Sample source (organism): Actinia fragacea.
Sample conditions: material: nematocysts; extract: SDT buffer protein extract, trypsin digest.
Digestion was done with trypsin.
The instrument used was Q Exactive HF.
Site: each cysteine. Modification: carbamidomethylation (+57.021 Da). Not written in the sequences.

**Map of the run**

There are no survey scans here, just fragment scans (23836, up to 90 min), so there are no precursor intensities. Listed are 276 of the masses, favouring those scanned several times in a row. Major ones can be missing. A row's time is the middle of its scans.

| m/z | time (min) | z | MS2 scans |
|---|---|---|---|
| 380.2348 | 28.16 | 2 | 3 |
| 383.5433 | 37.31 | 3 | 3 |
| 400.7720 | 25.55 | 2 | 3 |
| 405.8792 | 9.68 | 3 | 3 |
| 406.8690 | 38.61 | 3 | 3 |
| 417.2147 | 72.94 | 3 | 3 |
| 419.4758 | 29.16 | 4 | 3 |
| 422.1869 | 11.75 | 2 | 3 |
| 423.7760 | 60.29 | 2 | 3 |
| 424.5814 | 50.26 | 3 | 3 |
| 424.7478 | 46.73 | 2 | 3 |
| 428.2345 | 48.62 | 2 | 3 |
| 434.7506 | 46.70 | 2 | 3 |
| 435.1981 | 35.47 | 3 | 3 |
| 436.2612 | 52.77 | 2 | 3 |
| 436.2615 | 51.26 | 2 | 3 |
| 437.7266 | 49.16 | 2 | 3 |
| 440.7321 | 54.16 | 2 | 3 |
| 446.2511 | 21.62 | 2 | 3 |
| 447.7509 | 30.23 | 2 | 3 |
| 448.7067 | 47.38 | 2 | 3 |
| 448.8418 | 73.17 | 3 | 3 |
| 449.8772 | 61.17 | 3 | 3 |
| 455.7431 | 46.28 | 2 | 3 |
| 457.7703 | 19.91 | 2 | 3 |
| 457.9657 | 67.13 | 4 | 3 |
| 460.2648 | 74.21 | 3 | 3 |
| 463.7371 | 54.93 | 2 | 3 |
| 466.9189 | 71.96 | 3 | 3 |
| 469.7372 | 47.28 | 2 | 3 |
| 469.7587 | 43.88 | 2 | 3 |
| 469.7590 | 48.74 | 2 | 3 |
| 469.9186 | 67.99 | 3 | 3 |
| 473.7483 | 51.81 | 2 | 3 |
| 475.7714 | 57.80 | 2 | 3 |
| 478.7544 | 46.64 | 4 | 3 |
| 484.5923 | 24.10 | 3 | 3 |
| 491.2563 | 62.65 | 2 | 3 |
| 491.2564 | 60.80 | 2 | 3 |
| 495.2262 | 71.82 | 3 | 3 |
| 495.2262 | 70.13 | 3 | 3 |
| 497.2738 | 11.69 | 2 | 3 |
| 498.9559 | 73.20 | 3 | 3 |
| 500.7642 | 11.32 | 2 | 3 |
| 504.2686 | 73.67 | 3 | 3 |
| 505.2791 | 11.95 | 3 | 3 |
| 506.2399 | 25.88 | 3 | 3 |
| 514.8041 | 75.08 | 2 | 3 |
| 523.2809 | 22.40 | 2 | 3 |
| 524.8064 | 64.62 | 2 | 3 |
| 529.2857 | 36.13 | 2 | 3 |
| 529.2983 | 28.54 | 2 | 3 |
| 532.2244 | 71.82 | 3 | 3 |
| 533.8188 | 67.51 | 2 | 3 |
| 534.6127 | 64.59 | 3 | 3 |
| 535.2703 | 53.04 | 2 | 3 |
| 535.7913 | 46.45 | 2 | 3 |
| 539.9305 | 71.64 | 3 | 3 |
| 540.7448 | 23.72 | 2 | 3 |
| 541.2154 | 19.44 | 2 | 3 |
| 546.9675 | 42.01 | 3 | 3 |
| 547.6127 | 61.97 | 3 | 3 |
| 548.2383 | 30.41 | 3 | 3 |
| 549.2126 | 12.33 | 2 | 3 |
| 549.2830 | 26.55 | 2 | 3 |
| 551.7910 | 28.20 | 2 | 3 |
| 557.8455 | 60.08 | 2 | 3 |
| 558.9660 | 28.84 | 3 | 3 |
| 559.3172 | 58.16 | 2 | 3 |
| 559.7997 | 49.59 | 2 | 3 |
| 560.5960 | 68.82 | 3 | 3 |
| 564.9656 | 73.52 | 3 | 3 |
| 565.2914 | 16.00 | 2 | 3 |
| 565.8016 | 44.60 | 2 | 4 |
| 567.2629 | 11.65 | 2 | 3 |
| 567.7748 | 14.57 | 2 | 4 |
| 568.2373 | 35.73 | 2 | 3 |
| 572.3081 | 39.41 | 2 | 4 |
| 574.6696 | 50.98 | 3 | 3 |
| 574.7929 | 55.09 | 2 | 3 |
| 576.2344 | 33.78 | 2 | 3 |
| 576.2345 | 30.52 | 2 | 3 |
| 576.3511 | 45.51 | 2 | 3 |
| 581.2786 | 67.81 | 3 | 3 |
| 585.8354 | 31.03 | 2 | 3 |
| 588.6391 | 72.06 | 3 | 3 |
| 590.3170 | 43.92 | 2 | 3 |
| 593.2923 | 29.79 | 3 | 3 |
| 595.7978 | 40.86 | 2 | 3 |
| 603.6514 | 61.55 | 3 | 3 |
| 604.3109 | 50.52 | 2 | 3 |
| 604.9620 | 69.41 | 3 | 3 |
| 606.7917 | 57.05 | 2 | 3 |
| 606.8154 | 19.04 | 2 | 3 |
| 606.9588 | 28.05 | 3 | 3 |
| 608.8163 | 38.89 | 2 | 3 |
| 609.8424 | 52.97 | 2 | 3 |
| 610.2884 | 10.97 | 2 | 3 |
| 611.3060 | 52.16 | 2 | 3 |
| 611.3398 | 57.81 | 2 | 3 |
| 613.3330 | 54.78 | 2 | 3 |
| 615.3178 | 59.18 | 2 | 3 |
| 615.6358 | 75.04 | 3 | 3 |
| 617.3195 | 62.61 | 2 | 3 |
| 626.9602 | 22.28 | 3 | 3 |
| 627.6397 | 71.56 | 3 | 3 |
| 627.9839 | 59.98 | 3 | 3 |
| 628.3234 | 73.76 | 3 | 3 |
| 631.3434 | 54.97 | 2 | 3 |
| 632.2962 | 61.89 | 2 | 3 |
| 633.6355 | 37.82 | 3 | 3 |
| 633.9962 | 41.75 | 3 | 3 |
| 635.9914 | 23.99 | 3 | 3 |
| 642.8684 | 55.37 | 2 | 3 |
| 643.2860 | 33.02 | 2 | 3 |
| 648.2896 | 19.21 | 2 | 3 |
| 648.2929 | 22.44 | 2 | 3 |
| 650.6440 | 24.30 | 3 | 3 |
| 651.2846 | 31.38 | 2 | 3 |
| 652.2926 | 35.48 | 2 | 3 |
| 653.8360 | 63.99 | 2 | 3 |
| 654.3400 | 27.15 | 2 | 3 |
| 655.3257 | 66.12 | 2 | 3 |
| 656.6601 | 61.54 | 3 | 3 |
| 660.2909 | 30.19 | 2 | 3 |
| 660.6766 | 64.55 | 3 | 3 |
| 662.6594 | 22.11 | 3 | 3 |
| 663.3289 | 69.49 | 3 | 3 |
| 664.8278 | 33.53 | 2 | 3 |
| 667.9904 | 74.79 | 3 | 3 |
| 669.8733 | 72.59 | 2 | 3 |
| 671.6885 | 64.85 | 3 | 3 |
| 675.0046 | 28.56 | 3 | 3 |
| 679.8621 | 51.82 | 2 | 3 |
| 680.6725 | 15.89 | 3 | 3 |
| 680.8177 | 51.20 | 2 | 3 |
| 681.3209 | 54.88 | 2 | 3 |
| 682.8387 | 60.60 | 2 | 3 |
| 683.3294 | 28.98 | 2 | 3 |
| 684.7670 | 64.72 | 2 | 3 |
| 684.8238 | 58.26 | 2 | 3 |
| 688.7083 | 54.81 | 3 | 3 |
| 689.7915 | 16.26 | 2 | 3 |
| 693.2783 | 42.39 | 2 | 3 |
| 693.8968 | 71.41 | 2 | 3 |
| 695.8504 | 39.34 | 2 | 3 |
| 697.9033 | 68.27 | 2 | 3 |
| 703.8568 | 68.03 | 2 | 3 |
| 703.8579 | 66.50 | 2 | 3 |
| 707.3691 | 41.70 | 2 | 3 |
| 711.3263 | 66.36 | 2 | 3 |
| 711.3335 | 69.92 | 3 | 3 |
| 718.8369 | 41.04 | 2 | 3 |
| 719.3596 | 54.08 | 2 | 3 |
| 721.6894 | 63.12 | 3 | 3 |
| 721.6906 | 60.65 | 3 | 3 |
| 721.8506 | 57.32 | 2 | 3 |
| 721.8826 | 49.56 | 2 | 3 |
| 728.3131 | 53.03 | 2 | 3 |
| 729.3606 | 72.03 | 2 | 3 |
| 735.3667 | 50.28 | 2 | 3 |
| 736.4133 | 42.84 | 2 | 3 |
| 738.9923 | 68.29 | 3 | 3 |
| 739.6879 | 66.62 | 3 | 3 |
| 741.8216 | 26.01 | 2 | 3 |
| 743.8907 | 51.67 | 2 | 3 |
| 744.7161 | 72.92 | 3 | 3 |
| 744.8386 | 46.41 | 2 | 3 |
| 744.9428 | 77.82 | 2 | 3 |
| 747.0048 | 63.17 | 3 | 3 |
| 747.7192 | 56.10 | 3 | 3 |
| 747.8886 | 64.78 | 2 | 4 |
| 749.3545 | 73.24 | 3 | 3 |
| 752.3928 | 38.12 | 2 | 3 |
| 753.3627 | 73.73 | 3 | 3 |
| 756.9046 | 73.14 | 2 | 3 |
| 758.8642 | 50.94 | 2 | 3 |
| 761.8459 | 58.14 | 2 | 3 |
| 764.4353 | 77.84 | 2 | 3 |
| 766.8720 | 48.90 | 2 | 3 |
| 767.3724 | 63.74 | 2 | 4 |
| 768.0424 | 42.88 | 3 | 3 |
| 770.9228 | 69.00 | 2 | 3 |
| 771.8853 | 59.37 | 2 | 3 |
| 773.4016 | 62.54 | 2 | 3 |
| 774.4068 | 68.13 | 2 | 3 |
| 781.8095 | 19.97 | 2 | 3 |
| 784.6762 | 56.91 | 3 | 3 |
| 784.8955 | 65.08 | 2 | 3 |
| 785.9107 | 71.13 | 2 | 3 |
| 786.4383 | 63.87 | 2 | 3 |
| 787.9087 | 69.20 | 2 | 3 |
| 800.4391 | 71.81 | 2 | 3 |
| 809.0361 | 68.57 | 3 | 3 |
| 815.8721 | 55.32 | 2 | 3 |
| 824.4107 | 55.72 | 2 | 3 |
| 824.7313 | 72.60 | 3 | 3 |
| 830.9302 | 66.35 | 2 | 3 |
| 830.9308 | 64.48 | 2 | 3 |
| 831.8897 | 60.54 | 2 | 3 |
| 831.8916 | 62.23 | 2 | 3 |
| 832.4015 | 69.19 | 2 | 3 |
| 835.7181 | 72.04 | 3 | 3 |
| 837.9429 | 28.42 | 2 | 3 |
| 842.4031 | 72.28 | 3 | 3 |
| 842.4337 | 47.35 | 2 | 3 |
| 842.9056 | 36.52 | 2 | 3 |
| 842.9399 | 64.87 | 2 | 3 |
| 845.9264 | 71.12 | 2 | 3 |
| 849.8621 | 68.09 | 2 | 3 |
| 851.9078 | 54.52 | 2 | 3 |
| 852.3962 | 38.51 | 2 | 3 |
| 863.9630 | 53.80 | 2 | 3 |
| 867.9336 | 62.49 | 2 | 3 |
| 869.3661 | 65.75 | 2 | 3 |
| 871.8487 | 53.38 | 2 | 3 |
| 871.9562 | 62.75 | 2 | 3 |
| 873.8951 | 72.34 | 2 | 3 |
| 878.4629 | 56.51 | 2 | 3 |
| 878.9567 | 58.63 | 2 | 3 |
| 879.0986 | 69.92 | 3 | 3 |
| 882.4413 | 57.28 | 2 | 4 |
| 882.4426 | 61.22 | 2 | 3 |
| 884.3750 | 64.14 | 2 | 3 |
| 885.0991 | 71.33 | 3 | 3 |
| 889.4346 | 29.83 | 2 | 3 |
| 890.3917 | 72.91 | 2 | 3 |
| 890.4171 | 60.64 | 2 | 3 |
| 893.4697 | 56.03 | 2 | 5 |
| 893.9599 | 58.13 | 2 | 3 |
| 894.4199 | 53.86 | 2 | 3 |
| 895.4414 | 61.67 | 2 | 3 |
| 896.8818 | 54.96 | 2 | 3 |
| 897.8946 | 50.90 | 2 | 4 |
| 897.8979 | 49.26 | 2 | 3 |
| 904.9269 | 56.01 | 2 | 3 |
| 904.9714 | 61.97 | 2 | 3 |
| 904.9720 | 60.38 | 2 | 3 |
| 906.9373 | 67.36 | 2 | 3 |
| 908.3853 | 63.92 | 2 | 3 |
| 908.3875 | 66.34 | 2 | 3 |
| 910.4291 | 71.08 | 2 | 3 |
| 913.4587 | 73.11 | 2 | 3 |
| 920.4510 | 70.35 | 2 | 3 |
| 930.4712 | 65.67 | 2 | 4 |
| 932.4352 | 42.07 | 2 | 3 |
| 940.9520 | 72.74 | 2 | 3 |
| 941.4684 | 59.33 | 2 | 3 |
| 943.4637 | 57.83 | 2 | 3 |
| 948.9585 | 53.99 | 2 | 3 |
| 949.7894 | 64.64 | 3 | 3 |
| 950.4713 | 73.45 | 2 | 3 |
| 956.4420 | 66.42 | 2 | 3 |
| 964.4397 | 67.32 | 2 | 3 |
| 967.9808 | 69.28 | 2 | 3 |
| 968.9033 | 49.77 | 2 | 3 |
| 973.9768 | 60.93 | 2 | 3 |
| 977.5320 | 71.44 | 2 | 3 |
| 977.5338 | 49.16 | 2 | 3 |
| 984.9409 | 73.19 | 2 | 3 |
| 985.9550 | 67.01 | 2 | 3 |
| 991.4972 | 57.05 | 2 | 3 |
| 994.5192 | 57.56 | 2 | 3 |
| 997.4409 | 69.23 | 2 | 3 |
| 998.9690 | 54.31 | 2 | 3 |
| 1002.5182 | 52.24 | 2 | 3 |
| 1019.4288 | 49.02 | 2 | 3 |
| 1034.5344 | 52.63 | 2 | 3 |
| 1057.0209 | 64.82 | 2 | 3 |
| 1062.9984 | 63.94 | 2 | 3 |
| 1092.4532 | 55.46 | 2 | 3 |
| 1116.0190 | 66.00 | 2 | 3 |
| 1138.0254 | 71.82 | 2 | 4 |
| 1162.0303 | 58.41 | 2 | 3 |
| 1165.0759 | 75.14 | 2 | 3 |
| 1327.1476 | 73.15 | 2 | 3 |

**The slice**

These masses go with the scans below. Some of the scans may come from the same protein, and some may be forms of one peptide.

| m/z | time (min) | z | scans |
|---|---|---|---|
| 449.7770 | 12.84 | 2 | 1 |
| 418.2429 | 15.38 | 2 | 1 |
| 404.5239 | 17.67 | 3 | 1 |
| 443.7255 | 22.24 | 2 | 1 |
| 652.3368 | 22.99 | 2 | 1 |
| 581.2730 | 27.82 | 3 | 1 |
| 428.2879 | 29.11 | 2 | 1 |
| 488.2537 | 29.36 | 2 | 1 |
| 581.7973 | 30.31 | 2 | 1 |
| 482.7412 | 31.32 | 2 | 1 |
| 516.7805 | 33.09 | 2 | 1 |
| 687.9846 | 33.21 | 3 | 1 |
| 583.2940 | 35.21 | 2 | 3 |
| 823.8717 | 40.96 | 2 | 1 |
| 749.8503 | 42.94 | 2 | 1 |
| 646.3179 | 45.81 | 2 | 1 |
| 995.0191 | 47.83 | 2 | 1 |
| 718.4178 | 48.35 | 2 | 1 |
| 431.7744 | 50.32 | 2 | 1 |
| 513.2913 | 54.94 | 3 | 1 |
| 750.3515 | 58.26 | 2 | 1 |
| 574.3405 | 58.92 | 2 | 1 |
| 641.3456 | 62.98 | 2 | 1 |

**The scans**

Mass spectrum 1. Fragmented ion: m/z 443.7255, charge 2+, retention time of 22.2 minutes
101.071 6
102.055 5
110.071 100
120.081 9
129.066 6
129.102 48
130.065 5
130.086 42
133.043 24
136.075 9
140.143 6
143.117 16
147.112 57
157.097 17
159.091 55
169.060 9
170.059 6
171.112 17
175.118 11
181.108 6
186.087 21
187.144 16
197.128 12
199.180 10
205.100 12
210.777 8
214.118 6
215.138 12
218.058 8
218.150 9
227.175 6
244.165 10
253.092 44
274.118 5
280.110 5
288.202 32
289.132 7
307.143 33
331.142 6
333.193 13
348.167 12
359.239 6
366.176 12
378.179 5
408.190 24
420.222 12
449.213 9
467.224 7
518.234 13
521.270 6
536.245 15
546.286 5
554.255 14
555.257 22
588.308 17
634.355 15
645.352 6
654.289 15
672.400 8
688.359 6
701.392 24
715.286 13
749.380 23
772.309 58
Proposed peptide: HDLTSWK
Confidence: 0.99
Protein: Unconventional myosin-VI-like isoform X1 (LOC116306798, A0A6P8J413, Actinia tenebrosa)
Marked peaks: [(147.112, "y1 +K"), (333.193, "y2 +W"), (420.222, "y3 +S"), (521.270, "y4 +T"), (634.355, "y5 +L"), (749.380, "y6 +D"), (253.092, "b2 +HD"), (366.176, "b3 +L"), (467.224, "b4 +T"), (554.255, "b5 +S"), (129.102, "y1-H2O"), (130.086, "y1-NH3"), (348.167, "b3-H2O"), (449.213, "b4-H2O"), (536.245, "b5-H2O"), (187.144, "internal-LT-CO"), (197.128, "internal-LT-H2O"), (215.138, "internal-LT"), (274.118, "internal-SW"), (110.071, "Imm-H"), (159.091, "Imm-W")]
Another precursor seems to contribute: LGCFTCK, charge 2, m/z 443.20; its peaks: b2 171.112, y2 307.143, b3 331.142, y3 408.190, y4 555.257, y5 715.286, y6 772.309

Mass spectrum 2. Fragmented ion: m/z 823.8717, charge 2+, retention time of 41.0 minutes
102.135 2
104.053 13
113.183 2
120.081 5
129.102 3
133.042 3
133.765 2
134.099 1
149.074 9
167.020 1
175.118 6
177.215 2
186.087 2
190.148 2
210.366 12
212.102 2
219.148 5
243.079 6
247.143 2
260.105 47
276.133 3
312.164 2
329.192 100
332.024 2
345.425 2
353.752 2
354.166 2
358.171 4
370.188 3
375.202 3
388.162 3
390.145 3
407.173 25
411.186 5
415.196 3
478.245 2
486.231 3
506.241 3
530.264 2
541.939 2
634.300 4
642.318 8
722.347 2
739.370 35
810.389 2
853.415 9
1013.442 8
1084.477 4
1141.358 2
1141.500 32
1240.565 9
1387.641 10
Proposed peptide: MQFVGACNPPTDPGR
Confidence: 0.99
Protein: Dynein heavy chain, cytoplasmic (LOC116299720, A0A6P8I8B9, Actinia tenebrosa)
Marked peaks: [(175.118, "y1 +R"), (329.192, "y3 +PG"), (642.318, "y6 +PTD"), (739.370, "y7 +P"), (370.188, "y7^2"), (853.415, "y8 +N"), (1013.442, "y9 +C"), (1084.477, "y10 +A"), (1141.500, "y11 +G"), (1240.565, "y12 +V"), (1387.641, "y13 +F"), (260.105, "b2 +MQ"), (407.173, "b3 +F"), (506.241, "b4 +V"), (634.300, "b6 +GA"), (312.164, "y3-NH3"), (722.347, "y7-NH3"), (243.079, "b2-NH3"), (390.145, "b3-NH3"), (478.245, "a4"), (212.102, "internal-NP"), (219.148, "internal-FV-CO"), (247.143, "internal-FV"), (276.133, "internal-QF"), (375.202, "internal-QFV"), (388.162, "internal-VGAC"), (411.186, "internal-PPTD"), (104.053, "Imm-M"), (120.081, "Imm-F"), (133.042, "Imm-C(cam)")]

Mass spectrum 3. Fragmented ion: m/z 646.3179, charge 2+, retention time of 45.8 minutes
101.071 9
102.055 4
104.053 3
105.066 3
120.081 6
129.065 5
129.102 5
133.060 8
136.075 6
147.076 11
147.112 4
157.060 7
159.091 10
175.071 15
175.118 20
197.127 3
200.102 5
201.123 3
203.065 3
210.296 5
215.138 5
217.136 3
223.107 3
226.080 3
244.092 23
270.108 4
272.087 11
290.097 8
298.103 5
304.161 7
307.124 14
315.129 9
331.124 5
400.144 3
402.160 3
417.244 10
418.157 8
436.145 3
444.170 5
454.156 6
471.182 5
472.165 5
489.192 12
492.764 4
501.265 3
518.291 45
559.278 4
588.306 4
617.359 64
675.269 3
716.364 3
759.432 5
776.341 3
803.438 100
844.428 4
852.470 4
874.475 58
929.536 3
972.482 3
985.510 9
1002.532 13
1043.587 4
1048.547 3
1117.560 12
Proposed peptide: SSDQAWVTLER
Confidence: 0.99
Protein: Dynein heavy chain, cytoplasmic (LOC116299720, A0A6P8I8B9, Actinia tenebrosa)
Marked peaks: [(175.118, "y1 +R"), (304.161, "y2 +E"), (417.244, "y3 +L"), (518.291, "y4 +T"), (617.359, "y5 +V"), (803.438, "y6 +W"), (874.475, "y7 +A"), (1002.532, "y8 +Q"), (1117.560, "y9 +D"), (559.278, "y9^2"), (175.071, "b2 +SS"), (290.097, "b3 +D"), (418.157, "b4 +Q"), (489.192, "b5 +A"), (675.269, "b6 +W"), (501.265, "y4-NH3"), (985.510, "y8-NH3"), (492.764, "y8-H2O^2"), (157.060, "b2-H2O"), (272.087, "b3-H2O"), (400.144, "b4-H2O"), (471.182, "b5-H2O"), (472.165, "b5-NH3"), (147.076, "a2"), (197.127, "internal-TL-H2O"), (200.102, "internal-QA"), (201.123, "internal-VT"), (203.065, "internal-SD"), (215.138, "internal-TL"), (244.092, "internal-DQ"), (315.129, "internal-DQA"), (331.124, "internal-SDQ"), (402.160, "internal-SDQA"), (101.071, "Imm-Q"), (102.055, "Imm-E"), (159.091, "Imm-W")]

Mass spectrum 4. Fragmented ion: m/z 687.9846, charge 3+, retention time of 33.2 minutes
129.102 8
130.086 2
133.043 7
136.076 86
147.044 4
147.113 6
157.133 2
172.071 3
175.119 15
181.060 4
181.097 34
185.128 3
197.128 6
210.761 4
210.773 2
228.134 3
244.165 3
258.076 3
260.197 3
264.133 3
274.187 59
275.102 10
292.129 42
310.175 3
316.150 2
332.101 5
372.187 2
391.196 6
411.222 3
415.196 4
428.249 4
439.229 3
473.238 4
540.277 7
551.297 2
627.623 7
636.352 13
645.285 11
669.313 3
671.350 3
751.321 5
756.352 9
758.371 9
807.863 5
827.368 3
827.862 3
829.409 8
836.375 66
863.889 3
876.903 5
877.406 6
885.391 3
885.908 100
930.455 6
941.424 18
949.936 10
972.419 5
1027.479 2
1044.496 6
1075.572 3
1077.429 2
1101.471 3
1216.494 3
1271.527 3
Proposed peptide: YQVGLERDESESETTYR
Confidence: 0.99
Protein: Dynein heavy chain, cytoplasmic (LOC116299720, A0A6P8I8B9, Actinia tenebrosa)
Marked peaks: [(175.119, "y1 +R"), (439.229, "y3 +TY"), (540.277, "y4 +T"), (669.313, "y5 +E"), (756.352, "y6 +S"), (885.391, "y7 +E"), (972.419, "y8 +S"), (1101.471, "y9 +E"), (1216.494, "y10 +D"), (751.321, "y12^2 +ER"), (807.863, "y13^2 +L"), (836.375, "y14^2 +G"), (885.908, "y15^2 +V"), (949.936, "y16^2 +Q"), (292.129, "b2 +YQ"), (391.196, "b3 +V"), (827.368, "y14-H2O^2"), (827.862, "y14-NH3^2"), (876.903, "y15-H2O^2"), (941.424, "y16-NH3^2"), (275.102, "b2-NH3"), (645.285, "b11-NH3^2"), (264.133, "a2"), (228.134, "internal-QV"), (136.076, "Imm-Y"), (877.406, "y15-H2O^2 M+1")]

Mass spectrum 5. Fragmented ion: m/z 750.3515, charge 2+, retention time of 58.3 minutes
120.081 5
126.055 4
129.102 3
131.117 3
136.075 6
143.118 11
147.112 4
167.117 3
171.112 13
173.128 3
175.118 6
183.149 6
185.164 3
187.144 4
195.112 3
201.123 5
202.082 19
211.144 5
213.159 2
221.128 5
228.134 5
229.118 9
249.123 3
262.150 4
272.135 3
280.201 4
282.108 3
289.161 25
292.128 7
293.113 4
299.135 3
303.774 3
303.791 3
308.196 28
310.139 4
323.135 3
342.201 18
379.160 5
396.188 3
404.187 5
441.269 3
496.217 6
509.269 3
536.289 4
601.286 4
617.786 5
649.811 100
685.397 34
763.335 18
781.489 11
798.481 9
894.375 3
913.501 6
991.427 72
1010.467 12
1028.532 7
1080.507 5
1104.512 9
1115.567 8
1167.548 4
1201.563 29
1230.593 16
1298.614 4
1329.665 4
Proposed peptide: SNPPLPMPFDDNR
Confidence: 0.99
Protein: NADH dehydrogenase [ubiquinone] 1 beta subcomplex subunit 8, mitochondrial-like (LOC116288201, A0A6P8HE19, Actinia tenebrosa)
Marked peaks: [(175.118, "y1 +R"), (289.161, "y2 +N"), (404.187, "y3 +D"), (763.335, "y6 +PFD"), (894.375, "y7 +M"), (991.427, "y8 +P"), (496.217, "y8^2"), (1104.512, "y9 +L"), (1201.563, "y10 +P"), (601.286, "y10^2"), (1298.614, "y11 +P"), (649.811, "y11^2"), (202.082, "b2 +SN"), (299.135, "b3 +P"), (396.188, "b4 +P"), (509.269, "b5 +L"), (272.135, "y2-NH3"), (282.108, "b3-NH3"), (379.160, "b4-NH3"), (167.117, "internal-PP-CO"), (183.149, "internal-PL-CO"), (195.112, "internal-PP"), (211.144, "internal-PL"), (308.196, "internal-PPL"), (536.289, "internal-PPLPM"), (120.081, "Imm-F")]

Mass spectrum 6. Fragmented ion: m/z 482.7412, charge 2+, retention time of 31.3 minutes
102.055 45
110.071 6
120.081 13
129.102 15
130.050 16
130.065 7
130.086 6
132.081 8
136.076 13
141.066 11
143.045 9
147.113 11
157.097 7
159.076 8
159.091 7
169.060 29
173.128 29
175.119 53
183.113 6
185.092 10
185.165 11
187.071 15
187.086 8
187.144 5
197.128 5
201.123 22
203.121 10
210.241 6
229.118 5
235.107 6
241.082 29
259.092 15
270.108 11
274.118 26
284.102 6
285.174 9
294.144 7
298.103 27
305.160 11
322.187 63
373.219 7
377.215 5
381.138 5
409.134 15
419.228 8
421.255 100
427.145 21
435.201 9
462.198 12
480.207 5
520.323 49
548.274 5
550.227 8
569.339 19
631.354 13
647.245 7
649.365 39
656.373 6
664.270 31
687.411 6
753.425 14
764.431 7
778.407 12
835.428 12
Proposed peptide: EGEEVVFR
Confidence: 0.99
Protein: Dynein heavy chain, cytoplasmic (LOC116299720, A0A6P8I8B9, Actinia tenebrosa)
Marked peaks: [(175.119, "y1 +R"), (322.187, "y2 +F"), (421.255, "y3 +V"), (520.323, "y4 +V"), (649.365, "y5 +E"), (778.407, "y6 +E"), (835.428, "y7 +G"), (187.071, "b2 +EG"), (305.160, "y2-NH3"), (631.354, "y5-H2O"), (169.060, "b2-H2O"), (298.103, "b3-H2O"), (427.145, "b4-H2O"), (102.055, "a1"), (159.076, "a2"), (201.123, "internal-EV-CO"), (229.118, "internal-EV"), (241.082, "internal-EE-H2O"), (259.092, "internal-EE"), (120.081, "Imm-F")]

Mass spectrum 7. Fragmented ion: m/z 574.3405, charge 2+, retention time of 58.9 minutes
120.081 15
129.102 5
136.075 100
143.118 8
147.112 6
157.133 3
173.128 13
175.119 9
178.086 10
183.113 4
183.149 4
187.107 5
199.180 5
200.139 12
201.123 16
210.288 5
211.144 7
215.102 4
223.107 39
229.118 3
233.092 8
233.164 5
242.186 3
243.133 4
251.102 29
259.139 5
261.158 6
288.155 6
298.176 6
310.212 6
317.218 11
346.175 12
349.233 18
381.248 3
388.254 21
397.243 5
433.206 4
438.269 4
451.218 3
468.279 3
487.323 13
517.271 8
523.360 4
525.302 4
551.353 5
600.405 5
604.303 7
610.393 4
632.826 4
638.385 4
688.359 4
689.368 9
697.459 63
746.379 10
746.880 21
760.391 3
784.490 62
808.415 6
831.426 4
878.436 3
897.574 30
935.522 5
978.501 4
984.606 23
Proposed peptide: YSISPLVAGLK
Confidence: 0.99
Protein: Dynein heavy chain, cytoplasmic (LOC116299720, A0A6P8I8B9, Actinia tenebrosa)
Marked peaks: [(147.112, "y1 +K"), (317.218, "y3 +GL"), (388.254, "y4 +A"), (487.323, "y5 +V"), (600.405, "y6 +L"), (697.459, "y7 +P"), (349.233, "y7^2"), (784.490, "y8 +S"), (897.574, "y9 +I"), (984.606, "y10 +S"), (251.102, "b2 +YS"), (451.218, "b4 +IS"), (129.102, "y1-H2O"), (242.186, "y2-H2O"), (233.092, "b2-H2O"), (346.175, "b3-H2O"), (433.206, "b4-H2O"), (223.107, "a2"), (173.128, "internal-SI-CO"), (183.113, "internal-SI-H2O"), (183.149, "internal-PL-CO"), (201.123, "internal-SI"), (211.144, "internal-PL"), (288.155, "internal-SIS"), (298.176, "internal-ISP"), (310.212, "internal-PLV"), (381.248, "internal-PLVA"), (397.243, "internal-SPLV"), (438.269, "internal-PLVAG"), (551.353, "internal-PLVAGL"), (136.075, "Imm-Y")]

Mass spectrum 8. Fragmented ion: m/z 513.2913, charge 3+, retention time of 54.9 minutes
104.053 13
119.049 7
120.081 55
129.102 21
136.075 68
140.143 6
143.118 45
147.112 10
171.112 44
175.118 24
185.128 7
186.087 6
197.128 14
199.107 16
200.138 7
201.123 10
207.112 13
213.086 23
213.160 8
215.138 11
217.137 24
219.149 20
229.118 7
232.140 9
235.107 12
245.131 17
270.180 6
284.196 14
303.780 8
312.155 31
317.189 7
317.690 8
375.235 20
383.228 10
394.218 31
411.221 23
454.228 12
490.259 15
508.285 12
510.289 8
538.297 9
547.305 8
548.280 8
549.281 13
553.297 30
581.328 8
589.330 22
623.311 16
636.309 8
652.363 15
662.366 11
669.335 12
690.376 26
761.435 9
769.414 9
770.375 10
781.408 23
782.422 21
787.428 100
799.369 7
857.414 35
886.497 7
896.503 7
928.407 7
Proposed peptide: VAAPDVVVPTVDTVR
Confidence: 0.99
Protein: Dynein heavy chain, cytoplasmic (LOC116299720, A0A6P8I8B9, Actinia tenebrosa)
Marked peaks: [(175.118, "y1 +R"), (375.235, "y3 +TV"), (490.259, "y4 +D"), (589.330, "y5 +V"), (690.376, "y6 +T"), (787.428, "y7 +P"), (394.218, "y7^2"), (886.497, "y8 +V"), (171.112, "b2 +VA"), (454.228, "b5 +APD"), (553.297, "b6 +V"), (652.363, "b7 +V"), (769.414, "y7-H2O"), (143.118, "a2"), (312.155, "internal-PDV"), (411.221, "internal-PDVV"), (510.289, "internal-PDVVV")]

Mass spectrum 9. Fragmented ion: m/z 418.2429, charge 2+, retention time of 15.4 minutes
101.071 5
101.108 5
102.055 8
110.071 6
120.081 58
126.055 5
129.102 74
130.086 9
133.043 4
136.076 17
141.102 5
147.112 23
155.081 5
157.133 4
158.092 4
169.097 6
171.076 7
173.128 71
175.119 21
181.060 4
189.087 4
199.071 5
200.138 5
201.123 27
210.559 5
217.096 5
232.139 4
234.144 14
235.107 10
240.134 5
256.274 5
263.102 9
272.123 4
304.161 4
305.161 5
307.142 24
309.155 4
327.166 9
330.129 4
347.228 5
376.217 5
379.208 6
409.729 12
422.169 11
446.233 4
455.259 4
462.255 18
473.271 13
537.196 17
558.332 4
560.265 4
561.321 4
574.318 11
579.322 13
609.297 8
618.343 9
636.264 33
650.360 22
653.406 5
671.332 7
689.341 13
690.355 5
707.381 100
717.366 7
Proposed peptide: KGAGSIFR
Confidence: 0.99
Protein: Large ribosomal subunit protein uL2 (LOC116300781, A0A6P8IFR2, Actinia tenebrosa)
Marked peaks: [(175.119, "y1 +R"), (579.322, "y5"), (650.360, "y6 +A"), (707.381, "y7 +G"), (158.092, "y1-NH3"), (305.161, "y2-NH3"), (561.321, "y5-H2O"), (690.355, "y7-NH3"), (169.097, "b2-NH3"), (240.134, "b3-NH3"), (101.108, "a1"), (409.729, "precursor-NH3^2"), (120.081, "Imm-F")]

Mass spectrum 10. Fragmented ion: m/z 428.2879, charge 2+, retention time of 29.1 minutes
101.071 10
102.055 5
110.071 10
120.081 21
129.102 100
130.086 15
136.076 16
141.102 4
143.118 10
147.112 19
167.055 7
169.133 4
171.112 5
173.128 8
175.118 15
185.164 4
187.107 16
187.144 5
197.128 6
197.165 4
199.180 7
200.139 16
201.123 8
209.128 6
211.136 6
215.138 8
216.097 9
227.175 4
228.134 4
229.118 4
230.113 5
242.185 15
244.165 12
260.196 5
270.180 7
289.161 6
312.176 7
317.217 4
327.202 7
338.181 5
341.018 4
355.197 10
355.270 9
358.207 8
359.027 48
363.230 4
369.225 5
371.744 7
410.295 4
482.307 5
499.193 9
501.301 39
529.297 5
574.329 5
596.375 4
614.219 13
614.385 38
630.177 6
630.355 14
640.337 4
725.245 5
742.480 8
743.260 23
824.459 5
Proposed peptide: LKLPSGIK
Confidence: 0.90
Protein: Large ribosomal subunit protein uL2 (LOC116300781, A0A6P8IFR2, Actinia tenebrosa)
Marked peaks: [(147.112, "y1 +K"), (260.196, "y2 +I"), (317.217, "y3 +G"), (501.301, "y5 +PS"), (614.385, "y6 +L"), (742.480, "y7 +K"), (371.744, "y7^2"), (242.185, "b2 +LK"), (355.270, "b3 +L"), (270.180, "b5^2 +PS"), (596.375, "b6 +G"), (129.102, "y1-H2O"), (130.086, "y1-NH3"), (363.230, "y7-NH3^2"), (355.197, "internal-LPSG")]

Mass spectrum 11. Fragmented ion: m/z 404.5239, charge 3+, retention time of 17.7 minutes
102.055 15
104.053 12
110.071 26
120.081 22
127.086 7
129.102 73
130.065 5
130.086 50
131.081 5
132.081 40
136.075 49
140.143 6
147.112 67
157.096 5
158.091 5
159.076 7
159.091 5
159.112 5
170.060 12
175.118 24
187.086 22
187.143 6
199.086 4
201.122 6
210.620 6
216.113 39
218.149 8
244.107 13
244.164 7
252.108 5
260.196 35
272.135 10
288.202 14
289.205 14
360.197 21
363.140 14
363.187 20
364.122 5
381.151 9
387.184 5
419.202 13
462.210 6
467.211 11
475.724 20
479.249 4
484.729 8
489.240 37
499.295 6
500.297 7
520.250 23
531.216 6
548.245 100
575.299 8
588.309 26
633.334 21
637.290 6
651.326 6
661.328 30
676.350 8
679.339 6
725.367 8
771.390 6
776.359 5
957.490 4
Proposed peptide: GWENHVEGQR
Confidence: 0.99
Protein: Dynein heavy chain, cytoplasmic (LOC116299720, A0A6P8I8B9, Actinia tenebrosa)
Marked peaks: [(175.118, "y1 +R"), (360.197, "y3 +GQ"), (489.240, "y4 +E"), (588.309, "y5 +V"), (725.367, "y6 +H"), (363.187, "y6^2"), (484.729, "y8^2 +EN"), (244.107, "b2 +GW"), (158.091, "y1-NH3"), (475.724, "y8-H2O^2"), (216.113, "a2"), (363.140, "internal-ENH-H2O"), (381.151, "internal-ENH"), (102.055, "Imm-E"), (110.071, "Imm-H"), (159.091, "Imm-W")]

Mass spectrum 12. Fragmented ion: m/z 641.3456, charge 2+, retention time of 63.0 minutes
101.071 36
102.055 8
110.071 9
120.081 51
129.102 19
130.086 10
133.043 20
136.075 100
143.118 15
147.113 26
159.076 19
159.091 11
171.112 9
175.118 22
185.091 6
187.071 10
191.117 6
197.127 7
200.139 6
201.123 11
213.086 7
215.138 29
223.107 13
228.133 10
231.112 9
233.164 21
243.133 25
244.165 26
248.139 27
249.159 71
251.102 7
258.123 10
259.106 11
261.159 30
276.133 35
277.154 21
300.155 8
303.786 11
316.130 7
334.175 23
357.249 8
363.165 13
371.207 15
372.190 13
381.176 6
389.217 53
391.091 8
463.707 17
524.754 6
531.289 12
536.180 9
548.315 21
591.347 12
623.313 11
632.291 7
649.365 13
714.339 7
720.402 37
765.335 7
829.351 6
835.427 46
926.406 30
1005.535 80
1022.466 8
Proposed peptide: YLGLDATPYLR
Confidence: 0.99
Protein: Deoxyribonuclease TATDN1 (LOC116291154, A0A6P8HN93, Actinia tenebrosa)
Marked peaks: [(175.118, "y1 +R"), (548.315, "y4 +PYL"), (649.365, "y5 +T"), (720.402, "y6 +A"), (835.427, "y7 +D"), (1005.535, "y9 +GL"), (277.154, "b2 +YL"), (334.175, "b3 +G"), (531.289, "y4-NH3"), (249.159, "a2"), (300.155, "internal-LDA"), (136.075, "Imm-Y")]

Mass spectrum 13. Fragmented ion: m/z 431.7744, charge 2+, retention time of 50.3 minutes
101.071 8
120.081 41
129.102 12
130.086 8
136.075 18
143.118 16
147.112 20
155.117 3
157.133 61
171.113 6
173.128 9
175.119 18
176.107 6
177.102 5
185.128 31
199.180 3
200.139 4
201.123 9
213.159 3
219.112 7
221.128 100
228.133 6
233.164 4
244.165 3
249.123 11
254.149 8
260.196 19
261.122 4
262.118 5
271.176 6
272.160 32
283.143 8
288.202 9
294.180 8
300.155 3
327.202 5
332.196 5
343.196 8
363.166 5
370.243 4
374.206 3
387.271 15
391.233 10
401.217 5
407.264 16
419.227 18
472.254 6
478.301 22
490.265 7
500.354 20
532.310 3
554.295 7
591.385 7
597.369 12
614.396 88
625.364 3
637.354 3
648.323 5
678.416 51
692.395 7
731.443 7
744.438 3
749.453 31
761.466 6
Proposed peptide: LASIAFIK
Confidence: 0.99
Protein: Dynein heavy chain, cytoplasmic (LOC116299720, A0A6P8I8B9, Actinia tenebrosa)
Marked peaks: [(147.112, "y1 +K"), (260.196, "y2 +I"), (407.264, "y3 +F"), (478.301, "y4 +A"), (591.385, "y5 +I"), (678.416, "y6 +S"), (749.453, "y7 +A"), (185.128, "b2 +LA"), (272.160, "b3 +S"), (129.102, "y1-H2O"), (130.086, "y1-NH3"), (731.443, "y7-H2O"), (254.149, "b3-H2O"), (157.133, "a2"), (244.165, "a3"), (332.196, "internal-IAF"), (343.196, "internal-ASIA"), (419.227, "internal-SIAF"), (120.081, "Imm-F")]
Another precursor seems to contribute: TFNLVLR, charge 2, m/z 431.76; its peaks: y1 175.119, b2 249.123, y2 288.202, b3 363.166, y3 387.271, y4 500.354, y5 614.396, y6 761.466

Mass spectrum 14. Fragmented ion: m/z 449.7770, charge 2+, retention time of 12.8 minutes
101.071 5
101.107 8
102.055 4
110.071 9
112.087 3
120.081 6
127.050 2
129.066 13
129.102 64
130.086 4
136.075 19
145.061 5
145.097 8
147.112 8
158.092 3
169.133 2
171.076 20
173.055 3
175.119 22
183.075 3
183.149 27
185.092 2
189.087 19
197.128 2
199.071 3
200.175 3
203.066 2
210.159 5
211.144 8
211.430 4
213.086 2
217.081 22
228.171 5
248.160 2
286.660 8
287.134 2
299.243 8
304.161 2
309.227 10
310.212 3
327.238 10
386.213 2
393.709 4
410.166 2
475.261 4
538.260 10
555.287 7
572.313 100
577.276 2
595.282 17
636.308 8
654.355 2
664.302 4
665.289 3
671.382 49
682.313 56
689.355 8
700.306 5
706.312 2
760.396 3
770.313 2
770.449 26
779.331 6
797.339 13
Proposed peptide: KVVPSVNR
Confidence: 0.99
Protein: Large ribosomal subunit protein uL2 (LOC116300781, A0A6P8IFR2, Actinia tenebrosa)
Marked peaks: [(175.119, "y1 +R"), (475.261, "y4 +SVN"), (572.313, "y5 +P"), (286.660, "y5^2"), (671.382, "y6 +V"), (770.449, "y7 +V"), (228.171, "b2 +KV"), (327.238, "b3 +V"), (158.092, "y1-NH3"), (555.287, "y5-NH3"), (654.355, "y6-NH3"), (210.159, "b2-H2O"), (211.144, "b2-NH3"), (309.227, "b3-H2O"), (310.212, "b3-NH3"), (101.107, "a1"), (200.175, "a2"), (299.243, "a3"), (169.133, "internal-VP-CO"), (185.092, "internal-PS"), (197.128, "internal-VP"), (112.087, "Imm-R-NH3")]

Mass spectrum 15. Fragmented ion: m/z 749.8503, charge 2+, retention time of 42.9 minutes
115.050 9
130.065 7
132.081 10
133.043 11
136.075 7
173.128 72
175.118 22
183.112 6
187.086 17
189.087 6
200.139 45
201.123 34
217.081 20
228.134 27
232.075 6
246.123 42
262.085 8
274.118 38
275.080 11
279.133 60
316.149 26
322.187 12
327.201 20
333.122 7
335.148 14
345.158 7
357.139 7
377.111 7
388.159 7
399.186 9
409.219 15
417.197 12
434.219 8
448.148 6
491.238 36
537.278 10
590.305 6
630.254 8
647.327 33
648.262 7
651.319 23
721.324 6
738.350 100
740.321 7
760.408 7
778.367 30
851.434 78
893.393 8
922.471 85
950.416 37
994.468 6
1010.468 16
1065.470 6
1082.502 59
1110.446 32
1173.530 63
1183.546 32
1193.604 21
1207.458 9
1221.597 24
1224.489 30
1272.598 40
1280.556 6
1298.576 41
Proposed peptide: SLDTCALSNQSFR
Confidence: 0.99
Protein: Dynein heavy chain, cytoplasmic (LOC116299720, A0A6P8I8B9, Actinia tenebrosa)
Marked peaks: [(175.118, "y1 +R"), (322.187, "y2 +F"), (409.219, "y3 +S"), (537.278, "y4 +Q"), (651.319, "y5 +N"), (738.350, "y6 +S"), (851.434, "y7 +L"), (922.471, "y8 +A"), (1082.502, "y9 +C"), (1183.546, "y10 +T"), (1298.576, "y11 +D"), (201.123, "b2 +SL"), (316.149, "b3 +D"), (417.197, "b4 +T"), (648.262, "b6 +CA"), (721.324, "y6-NH3"), (1065.470, "y9-NH3"), (1280.556, "y11-H2O"), (183.112, "b2-H2O"), (399.186, "b4-H2O"), (630.254, "b6-H2O"), (173.128, "a2"), (189.087, "internal-DT-CO"), (217.081, "internal-DT"), (232.075, "internal-CA"), (262.085, "internal-TC"), (333.122, "internal-TCA"), (345.158, "internal-CAL"), (377.111, "internal-DTC"), (448.148, "internal-DTCA"), (133.043, "Imm-C(cam)")]
Another precursor seems to contribute: SWNCGDMGVGVCR, charge 2, m/z 749.30; its peaks: b2 274.118, y2 335.148, b3 388.159, y3 434.219, y4 491.238, y5 590.305, y6 647.327, y7 778.367, y8 893.393, y9 950.416, y10 1110.446, y11 1224.489

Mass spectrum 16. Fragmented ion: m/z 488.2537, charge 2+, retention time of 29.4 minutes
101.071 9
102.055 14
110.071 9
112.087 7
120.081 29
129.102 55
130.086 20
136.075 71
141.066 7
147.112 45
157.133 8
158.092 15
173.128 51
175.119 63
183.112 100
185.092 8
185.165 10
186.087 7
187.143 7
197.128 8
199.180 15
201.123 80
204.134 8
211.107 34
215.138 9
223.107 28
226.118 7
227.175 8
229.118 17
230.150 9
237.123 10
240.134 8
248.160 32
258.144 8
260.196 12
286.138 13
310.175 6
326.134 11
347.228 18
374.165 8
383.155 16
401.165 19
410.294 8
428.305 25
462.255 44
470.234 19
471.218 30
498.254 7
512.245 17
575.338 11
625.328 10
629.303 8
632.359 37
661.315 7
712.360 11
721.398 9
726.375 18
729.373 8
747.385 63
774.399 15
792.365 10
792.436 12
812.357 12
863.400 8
Proposed peptide: EVDGLDVTK
Confidence: 0.99
Protein: Dynein heavy chain, cytoplasmic (LOC116299720, A0A6P8I8B9, Actinia tenebrosa)
Marked peaks: [(147.112, "y1 +K"), (248.160, "y2 +T"), (347.228, "y3 +V"), (462.255, "y4 +D"), (575.338, "y5 +L"), (632.359, "y6 +G"), (747.385, "y7 +D"), (229.118, "b2 +EV"), (401.165, "b4 +DG"), (129.102, "y1-H2O"), (130.086, "y1-NH3"), (230.150, "y2-H2O"), (729.373, "y7-H2O"), (211.107, "b2-H2O"), (326.134, "b3-H2O"), (383.155, "b4-H2O"), (102.055, "a1"), (201.123, "a2"), (286.138, "internal-DGL")]

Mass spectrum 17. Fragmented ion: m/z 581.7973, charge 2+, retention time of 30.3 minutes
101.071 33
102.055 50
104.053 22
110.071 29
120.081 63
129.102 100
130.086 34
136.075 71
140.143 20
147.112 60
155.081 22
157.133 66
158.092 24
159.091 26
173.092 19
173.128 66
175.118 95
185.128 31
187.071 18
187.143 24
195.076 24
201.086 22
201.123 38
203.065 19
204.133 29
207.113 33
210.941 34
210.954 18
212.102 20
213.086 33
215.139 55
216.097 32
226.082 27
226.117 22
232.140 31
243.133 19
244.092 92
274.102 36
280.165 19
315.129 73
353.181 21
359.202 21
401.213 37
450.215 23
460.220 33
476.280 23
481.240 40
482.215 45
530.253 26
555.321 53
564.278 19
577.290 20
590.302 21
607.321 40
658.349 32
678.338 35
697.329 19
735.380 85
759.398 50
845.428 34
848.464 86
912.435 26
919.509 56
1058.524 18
Proposed peptide: NEAIQMTTVR
Confidence: 0.99
Protein: BAI1-associated protein 3-like isoform X1 (LOC116302431, A0A6P8ILT3, Actinia tenebrosa)
Marked peaks: [(175.118, "y1 +R"), (476.280, "y4 +TTV"), (607.321, "y5 +M"), (735.380, "y6 +Q"), (848.464, "y7 +I"), (919.509, "y8 +A"), (244.092, "b2 +NE"), (315.129, "b3 +A"), (158.092, "y1-NH3"), (226.082, "b2-H2O"), (216.097, "a2"), (101.071, "Imm-Q"), (102.055, "Imm-E"), (104.053, "Imm-M")]

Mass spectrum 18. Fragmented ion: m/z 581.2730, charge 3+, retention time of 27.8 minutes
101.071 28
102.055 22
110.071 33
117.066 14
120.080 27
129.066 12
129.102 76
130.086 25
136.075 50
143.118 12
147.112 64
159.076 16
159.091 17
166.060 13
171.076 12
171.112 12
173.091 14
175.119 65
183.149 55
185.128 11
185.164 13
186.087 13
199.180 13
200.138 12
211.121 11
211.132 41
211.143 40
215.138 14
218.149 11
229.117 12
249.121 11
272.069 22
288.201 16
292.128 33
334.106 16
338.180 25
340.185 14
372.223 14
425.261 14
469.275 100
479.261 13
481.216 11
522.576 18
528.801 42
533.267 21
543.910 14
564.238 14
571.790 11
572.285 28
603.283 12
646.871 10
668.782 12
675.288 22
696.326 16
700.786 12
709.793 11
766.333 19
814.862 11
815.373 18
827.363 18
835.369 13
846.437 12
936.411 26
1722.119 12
Proposed peptide: IPIEESEEDM[+15.9949]QHIR
Confidence: 0.99
Protein: Dynein heavy chain, cytoplasmic (LOC116299720, A0A6P8I8B9, Actinia tenebrosa)
Marked peaks: [(175.119, "y1 +R"), (288.201, "y2 +I"), (425.261, "y3 +H"), (815.373, "y6 +DM[+15.9949]Q"), (709.793, "y11^2"), (766.333, "y12^2 +I"), (814.862, "y13^2 +P"), (211.143, "b2 +IP"), (700.786, "y11-H2O^2"), (183.149, "a2"), (340.185, "internal-PIE"), (101.071, "Imm-Q"), (102.055, "Imm-E"), (110.071, "Imm-H")]

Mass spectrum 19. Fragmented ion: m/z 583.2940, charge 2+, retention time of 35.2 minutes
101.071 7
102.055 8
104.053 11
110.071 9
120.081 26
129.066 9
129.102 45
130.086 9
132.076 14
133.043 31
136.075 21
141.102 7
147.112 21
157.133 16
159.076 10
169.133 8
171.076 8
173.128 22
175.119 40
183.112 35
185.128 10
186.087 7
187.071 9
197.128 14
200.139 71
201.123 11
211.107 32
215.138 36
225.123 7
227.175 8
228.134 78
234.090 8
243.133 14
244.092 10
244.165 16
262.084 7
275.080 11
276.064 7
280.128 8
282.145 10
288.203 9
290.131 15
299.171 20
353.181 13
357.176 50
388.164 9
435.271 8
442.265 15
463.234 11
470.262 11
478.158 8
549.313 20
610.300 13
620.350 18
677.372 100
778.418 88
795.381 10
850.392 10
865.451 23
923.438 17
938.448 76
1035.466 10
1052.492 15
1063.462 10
Proposed peptide: LNCTGANFIR
Confidence: 0.99
Protein: Unconventional myosin-VI-like isoform X1 (LOC116306798, A0A6P8J413, Actinia tenebrosa)
Marked peaks: [(175.119, "y1 +R"), (288.203, "y2 +I"), (435.271, "y3 +F"), (549.313, "y4 +N"), (620.350, "y5 +A"), (677.372, "y6 +G"), (778.418, "y7 +T"), (938.448, "y8 +C"), (1052.492, "y9 +N"), (228.134, "b2 +LN"), (388.164, "b3 +C"), (1035.466, "y9-NH3"), (211.107, "b2-NH3"), (200.139, "a2"), (101.071, "internal-GA-CO"), (129.066, "internal-GA"), (159.076, "internal-TG"), (186.087, "internal-AN"), (234.090, "internal-CT-CO"), (262.084, "internal-CT"), (275.080, "internal-NC"), (120.081, "Imm-F"), (133.043, "Imm-C(cam)")]

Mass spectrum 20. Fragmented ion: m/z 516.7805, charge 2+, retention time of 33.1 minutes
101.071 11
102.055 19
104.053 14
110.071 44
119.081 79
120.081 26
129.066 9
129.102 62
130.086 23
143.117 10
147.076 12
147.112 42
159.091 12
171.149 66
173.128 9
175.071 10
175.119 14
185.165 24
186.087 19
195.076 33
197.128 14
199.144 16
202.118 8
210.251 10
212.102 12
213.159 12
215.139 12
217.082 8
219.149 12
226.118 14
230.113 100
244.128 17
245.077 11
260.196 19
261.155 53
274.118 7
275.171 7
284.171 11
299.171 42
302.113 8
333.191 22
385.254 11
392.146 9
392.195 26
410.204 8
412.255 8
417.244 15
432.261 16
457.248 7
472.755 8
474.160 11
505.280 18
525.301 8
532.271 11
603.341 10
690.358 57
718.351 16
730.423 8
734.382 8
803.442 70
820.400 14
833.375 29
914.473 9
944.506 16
Proposed peptide: TQLGQLMNK
Confidence: 0.99
Protein: Unconventional myosin-VI-like isoform X1 (LOC116306798, A0A6P8J413, Actinia tenebrosa)
Marked peaks: [(147.112, "y1 +K"), (261.155, "y2 +N"), (392.195, "y3 +M"), (505.280, "y4 +L"), (690.358, "y6 +GQ"), (803.442, "y7 +L"), (230.113, "b2 +TQ"), (129.102, "y1-H2O"), (130.086, "y1-NH3"), (244.128, "y2-NH3"), (914.473, "y8-NH3"), (212.102, "b2-H2O"), (202.118, "a2"), (299.171, "internal-QLG"), (412.255, "internal-LGQL"), (101.071, "Imm-Q"), (104.053, "Imm-M")]

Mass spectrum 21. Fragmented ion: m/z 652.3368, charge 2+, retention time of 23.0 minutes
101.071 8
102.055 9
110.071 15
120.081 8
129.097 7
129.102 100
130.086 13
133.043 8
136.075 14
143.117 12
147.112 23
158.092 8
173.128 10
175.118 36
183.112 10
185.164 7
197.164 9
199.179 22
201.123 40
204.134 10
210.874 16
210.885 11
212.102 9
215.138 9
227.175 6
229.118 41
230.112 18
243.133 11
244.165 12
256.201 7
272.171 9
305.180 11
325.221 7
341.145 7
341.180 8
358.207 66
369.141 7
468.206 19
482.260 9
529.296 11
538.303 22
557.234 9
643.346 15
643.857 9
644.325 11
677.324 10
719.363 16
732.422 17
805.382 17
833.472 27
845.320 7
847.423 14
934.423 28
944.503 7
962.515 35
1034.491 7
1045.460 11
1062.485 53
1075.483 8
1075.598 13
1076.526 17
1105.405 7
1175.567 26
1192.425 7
Proposed peptide: KIQEQMELER
Confidence: 0.99
Protein: Unconventional myosin-VI-like isoform X1 (LOC116306798, A0A6P8J413, Actinia tenebrosa)
Marked peaks: [(175.118, "y1 +R"), (677.324, "y5"), (805.382, "y6 +Q"), (934.423, "y7 +E"), (1062.485, "y8 +Q"), (1175.567, "y9 +I"), (158.092, "y1-NH3"), (1045.460, "y8-NH3"), (482.260, "b4-NH3"), (101.071, "Imm-Q"), (102.055, "Imm-E")]

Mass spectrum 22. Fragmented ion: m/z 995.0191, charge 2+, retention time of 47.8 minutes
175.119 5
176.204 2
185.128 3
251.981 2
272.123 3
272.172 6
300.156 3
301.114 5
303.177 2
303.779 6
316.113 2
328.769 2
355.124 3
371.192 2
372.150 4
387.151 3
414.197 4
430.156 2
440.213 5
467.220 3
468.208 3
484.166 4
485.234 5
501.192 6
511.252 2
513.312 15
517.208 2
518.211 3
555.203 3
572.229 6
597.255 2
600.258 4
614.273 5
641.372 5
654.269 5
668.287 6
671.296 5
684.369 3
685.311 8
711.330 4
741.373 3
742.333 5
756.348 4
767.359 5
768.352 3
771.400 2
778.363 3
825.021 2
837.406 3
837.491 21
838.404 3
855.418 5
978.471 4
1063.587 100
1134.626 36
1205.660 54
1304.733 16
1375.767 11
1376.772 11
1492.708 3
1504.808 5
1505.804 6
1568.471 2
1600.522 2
Proposed peptide: LANDAEAVAAPEPVQPLQR
Confidence: 0.90
Protein: Unconventional myosin-VI-like isoform X1 (LOC116306798, A0A6P8J413, Actinia tenebrosa)
Marked peaks: [(175.119, "y1 +R"), (303.177, "y2 +Q"), (513.312, "y4 +PL"), (641.372, "y5 +Q"), (837.491, "y7 +PV"), (1063.587, "y9 +PE"), (1134.626, "y10 +A"), (1205.660, "y11 +A"), (1304.733, "y12 +V"), (1375.767, "y13 +A"), (1504.808, "y14 +E"), (185.128, "b2 +LA"), (414.197, "b4 +ND"), (485.234, "b5 +A"), (614.273, "b6 +E"), (685.311, "b7 +A"), (855.418, "b9 +VA"), (467.220, "b5-H2O"), (468.208, "b5-NH3"), (597.255, "b6-NH3"), (668.287, "b7-NH3"), (767.359, "b8-NH3"), (837.406, "b9-H2O"), (272.123, "internal-AEA"), (300.156, "internal-EAV"), (301.114, "internal-AND"), (316.113, "internal-DAE"), (371.192, "internal-AEAV"), (372.150, "internal-ANDA"), (387.151, "internal-DAEA"), (430.156, "internal-NDAE"), (838.404, "b9-H2O M+1"), (1376.772, "y13 M+1"), (1505.804, "y14 M+1")]

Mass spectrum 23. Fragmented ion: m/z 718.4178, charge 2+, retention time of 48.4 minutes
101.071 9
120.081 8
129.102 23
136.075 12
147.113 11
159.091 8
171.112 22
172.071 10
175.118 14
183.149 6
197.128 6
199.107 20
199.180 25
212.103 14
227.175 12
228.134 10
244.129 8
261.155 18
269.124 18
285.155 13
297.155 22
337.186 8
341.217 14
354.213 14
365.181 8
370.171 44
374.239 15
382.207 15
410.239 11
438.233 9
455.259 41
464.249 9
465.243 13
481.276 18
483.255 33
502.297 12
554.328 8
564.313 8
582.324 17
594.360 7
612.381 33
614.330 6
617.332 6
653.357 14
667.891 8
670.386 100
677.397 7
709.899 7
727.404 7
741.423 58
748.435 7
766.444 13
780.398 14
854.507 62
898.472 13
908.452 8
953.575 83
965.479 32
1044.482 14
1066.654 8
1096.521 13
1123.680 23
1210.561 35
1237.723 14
Proposed peptide: TPNGIVLAPAQLNK
Confidence: 0.99
Protein: Dynein heavy chain, cytoplasmic (LOC116299720, A0A6P8I8B9, Actinia tenebrosa)
Marked peaks: [(147.113, "y1 +K"), (261.155, "y2 +N"), (374.239, "y3 +L"), (502.297, "y4 +Q"), (670.386, "y6 +PA"), (741.423, "y7 +A"), (854.507, "y8 +L"), (953.575, "y9 +V"), (1066.654, "y10 +I"), (1123.680, "y11 +G"), (1237.723, "y12 +N"), (667.891, "y13^2 +P"), (199.107, "b2 +TP"), (370.171, "b4 +NG"), (483.255, "b5 +I"), (582.324, "b6 +V"), (766.444, "b8 +LA"), (129.102, "y1-H2O"), (244.129, "y2-NH3"), (653.357, "y6-NH3"), (465.243, "b5-H2O"), (564.313, "b6-H2O"), (677.397, "b7-H2O"), (748.435, "b8-H2O"), (171.112, "a2"), (285.155, "a3"), (455.259, "a5"), (554.328, "a6"), (709.899, "precursor-NH3^2"), (172.071, "internal-NG"), (212.103, "internal-PN"), (228.134, "internal-LN"), (269.124, "internal-PNG"), (297.155, "internal-PAQ"), (382.207, "internal-PNGI"), (410.239, "internal-PAQL"), (481.276, "internal-PNGIV"), (594.360, "internal-PNGIVL"), (101.071, "Imm-Q")]
Another precursor seems to contribute: IINMGQYNLTNR, charge 2, m/z 718.87; its peaks: y1 175.118, b2 227.175, b3 341.217, y5 617.332, y6 780.398, y7 908.452, y8 965.479, y9 1096.521, y10 1210.561

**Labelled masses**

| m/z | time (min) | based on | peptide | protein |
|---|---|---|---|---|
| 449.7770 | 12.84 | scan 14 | KVVPSVNR | Large ribosomal subunit protein uL2 (A0A6P8IFR2) |
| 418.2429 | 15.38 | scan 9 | KGAGSIFR | Large ribosomal subunit protein uL2 (A0A6P8IFR2) |
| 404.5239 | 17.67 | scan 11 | GWENHVEGQR | Dynein heavy chain, cytoplasmic (A0A6P8I8B9) |
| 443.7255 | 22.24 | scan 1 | HDLTSWK | Unconventional myosin-VI-like isoform X1 (A0A6P8J413) |
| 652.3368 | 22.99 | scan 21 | KIQEQMELER | Unconventional myosin-VI-like isoform X1 (A0A6P8J413) |
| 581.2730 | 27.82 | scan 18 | IPIEESEEDM[+15.9949]QHIR | Dynein heavy chain, cytoplasmic (A0A6P8I8B9) |
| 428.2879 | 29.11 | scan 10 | LKLPSGIK | Large ribosomal subunit protein uL2 (A0A6P8IFR2) |
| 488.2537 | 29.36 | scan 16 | EVDGLDVTK | Dynein heavy chain, cytoplasmic (A0A6P8I8B9) |
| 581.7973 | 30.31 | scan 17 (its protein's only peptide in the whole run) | NEAIQMTTVR | BAI1-associated protein 3-like isoform X1 (A0A6P8ILT3) (rests on one peptide) |
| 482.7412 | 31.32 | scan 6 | EGEEVVFR | Dynein heavy chain, cytoplasmic (A0A6P8I8B9) |
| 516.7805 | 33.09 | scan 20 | TQLGQLMNK | Unconventional myosin-VI-like isoform X1 (A0A6P8J413) |
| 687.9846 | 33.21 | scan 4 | YQVGLERDESESETTYR | Dynein heavy chain, cytoplasmic (A0A6P8I8B9) |
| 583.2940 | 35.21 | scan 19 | LNCTGANFIR | Unconventional myosin-VI-like isoform X1 (A0A6P8J413) |
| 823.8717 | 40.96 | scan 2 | MQFVGACNPPTDPGR | Dynein heavy chain, cytoplasmic (A0A6P8I8B9) |
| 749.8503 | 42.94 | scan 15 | SLDTCALSNQSFR | Dynein heavy chain, cytoplasmic (A0A6P8I8B9) |
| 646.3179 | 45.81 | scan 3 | SSDQAWVTLER | Dynein heavy chain, cytoplasmic (A0A6P8I8B9) |
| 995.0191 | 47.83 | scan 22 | LANDAEAVAAPEPVQPLQR | Unconventional myosin-VI-like isoform X1 (A0A6P8J413) |
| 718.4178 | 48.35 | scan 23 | TPNGIVLAPAQLNK | Dynein heavy chain, cytoplasmic (A0A6P8I8B9) |
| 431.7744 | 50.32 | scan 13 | LASIAFIK | Dynein heavy chain, cytoplasmic (A0A6P8I8B9) |
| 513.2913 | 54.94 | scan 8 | VAAPDVVVPTVDTVR | Dynein heavy chain, cytoplasmic (A0A6P8I8B9) |
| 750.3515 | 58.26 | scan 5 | SNPPLPMPFDDNR | NADH dehydrogenase [ubiquinone] 1 beta subcomplex subunit 8, mitochondrial-like (A0A6P8HE19) |
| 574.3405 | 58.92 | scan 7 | YSISPLVAGLK | Dynein heavy chain, cytoplasmic (A0A6P8I8B9) |
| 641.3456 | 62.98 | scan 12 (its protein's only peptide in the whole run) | YLGLDATPYLR | Deoxyribonuclease TATDN1 (A0A6P8HN93) (rests on one peptide) |

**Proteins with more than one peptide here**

- Scans 1, 19, 20, 21 and 22: 5 peptides of Unconventional myosin-VI-like isoform X1 (LOC116306798, A0A6P8J413, Actinia tenebrosa). These scans cover residues 642-660, 924-933, 1018-1036 and 1046-1052 of its 1242 residues.
- Scans 2, 3, 4, 6, 7, 8, 11, 13, 15, 16, 18 and 23: 12 peptides of Dynein heavy chain, cytoplasmic (LOC116299720, A0A6P8I8B9, Actinia tenebrosa). These scans cover residues 112-119, 534-542, 674-683, 802-812, 866-878, 1006-1022, 1682-1689, 2382-2395, 2556-2570, 2638-2651 and 2689-2714 of its 4667 residues.
- Scans 9, 10 and 14: 3 peptides of Large ribosomal subunit protein uL2 (LOC116300781, A0A6P8IFR2, Actinia tenebrosa). These scans cover residues 10-17 and 148-163 of its 258 residues.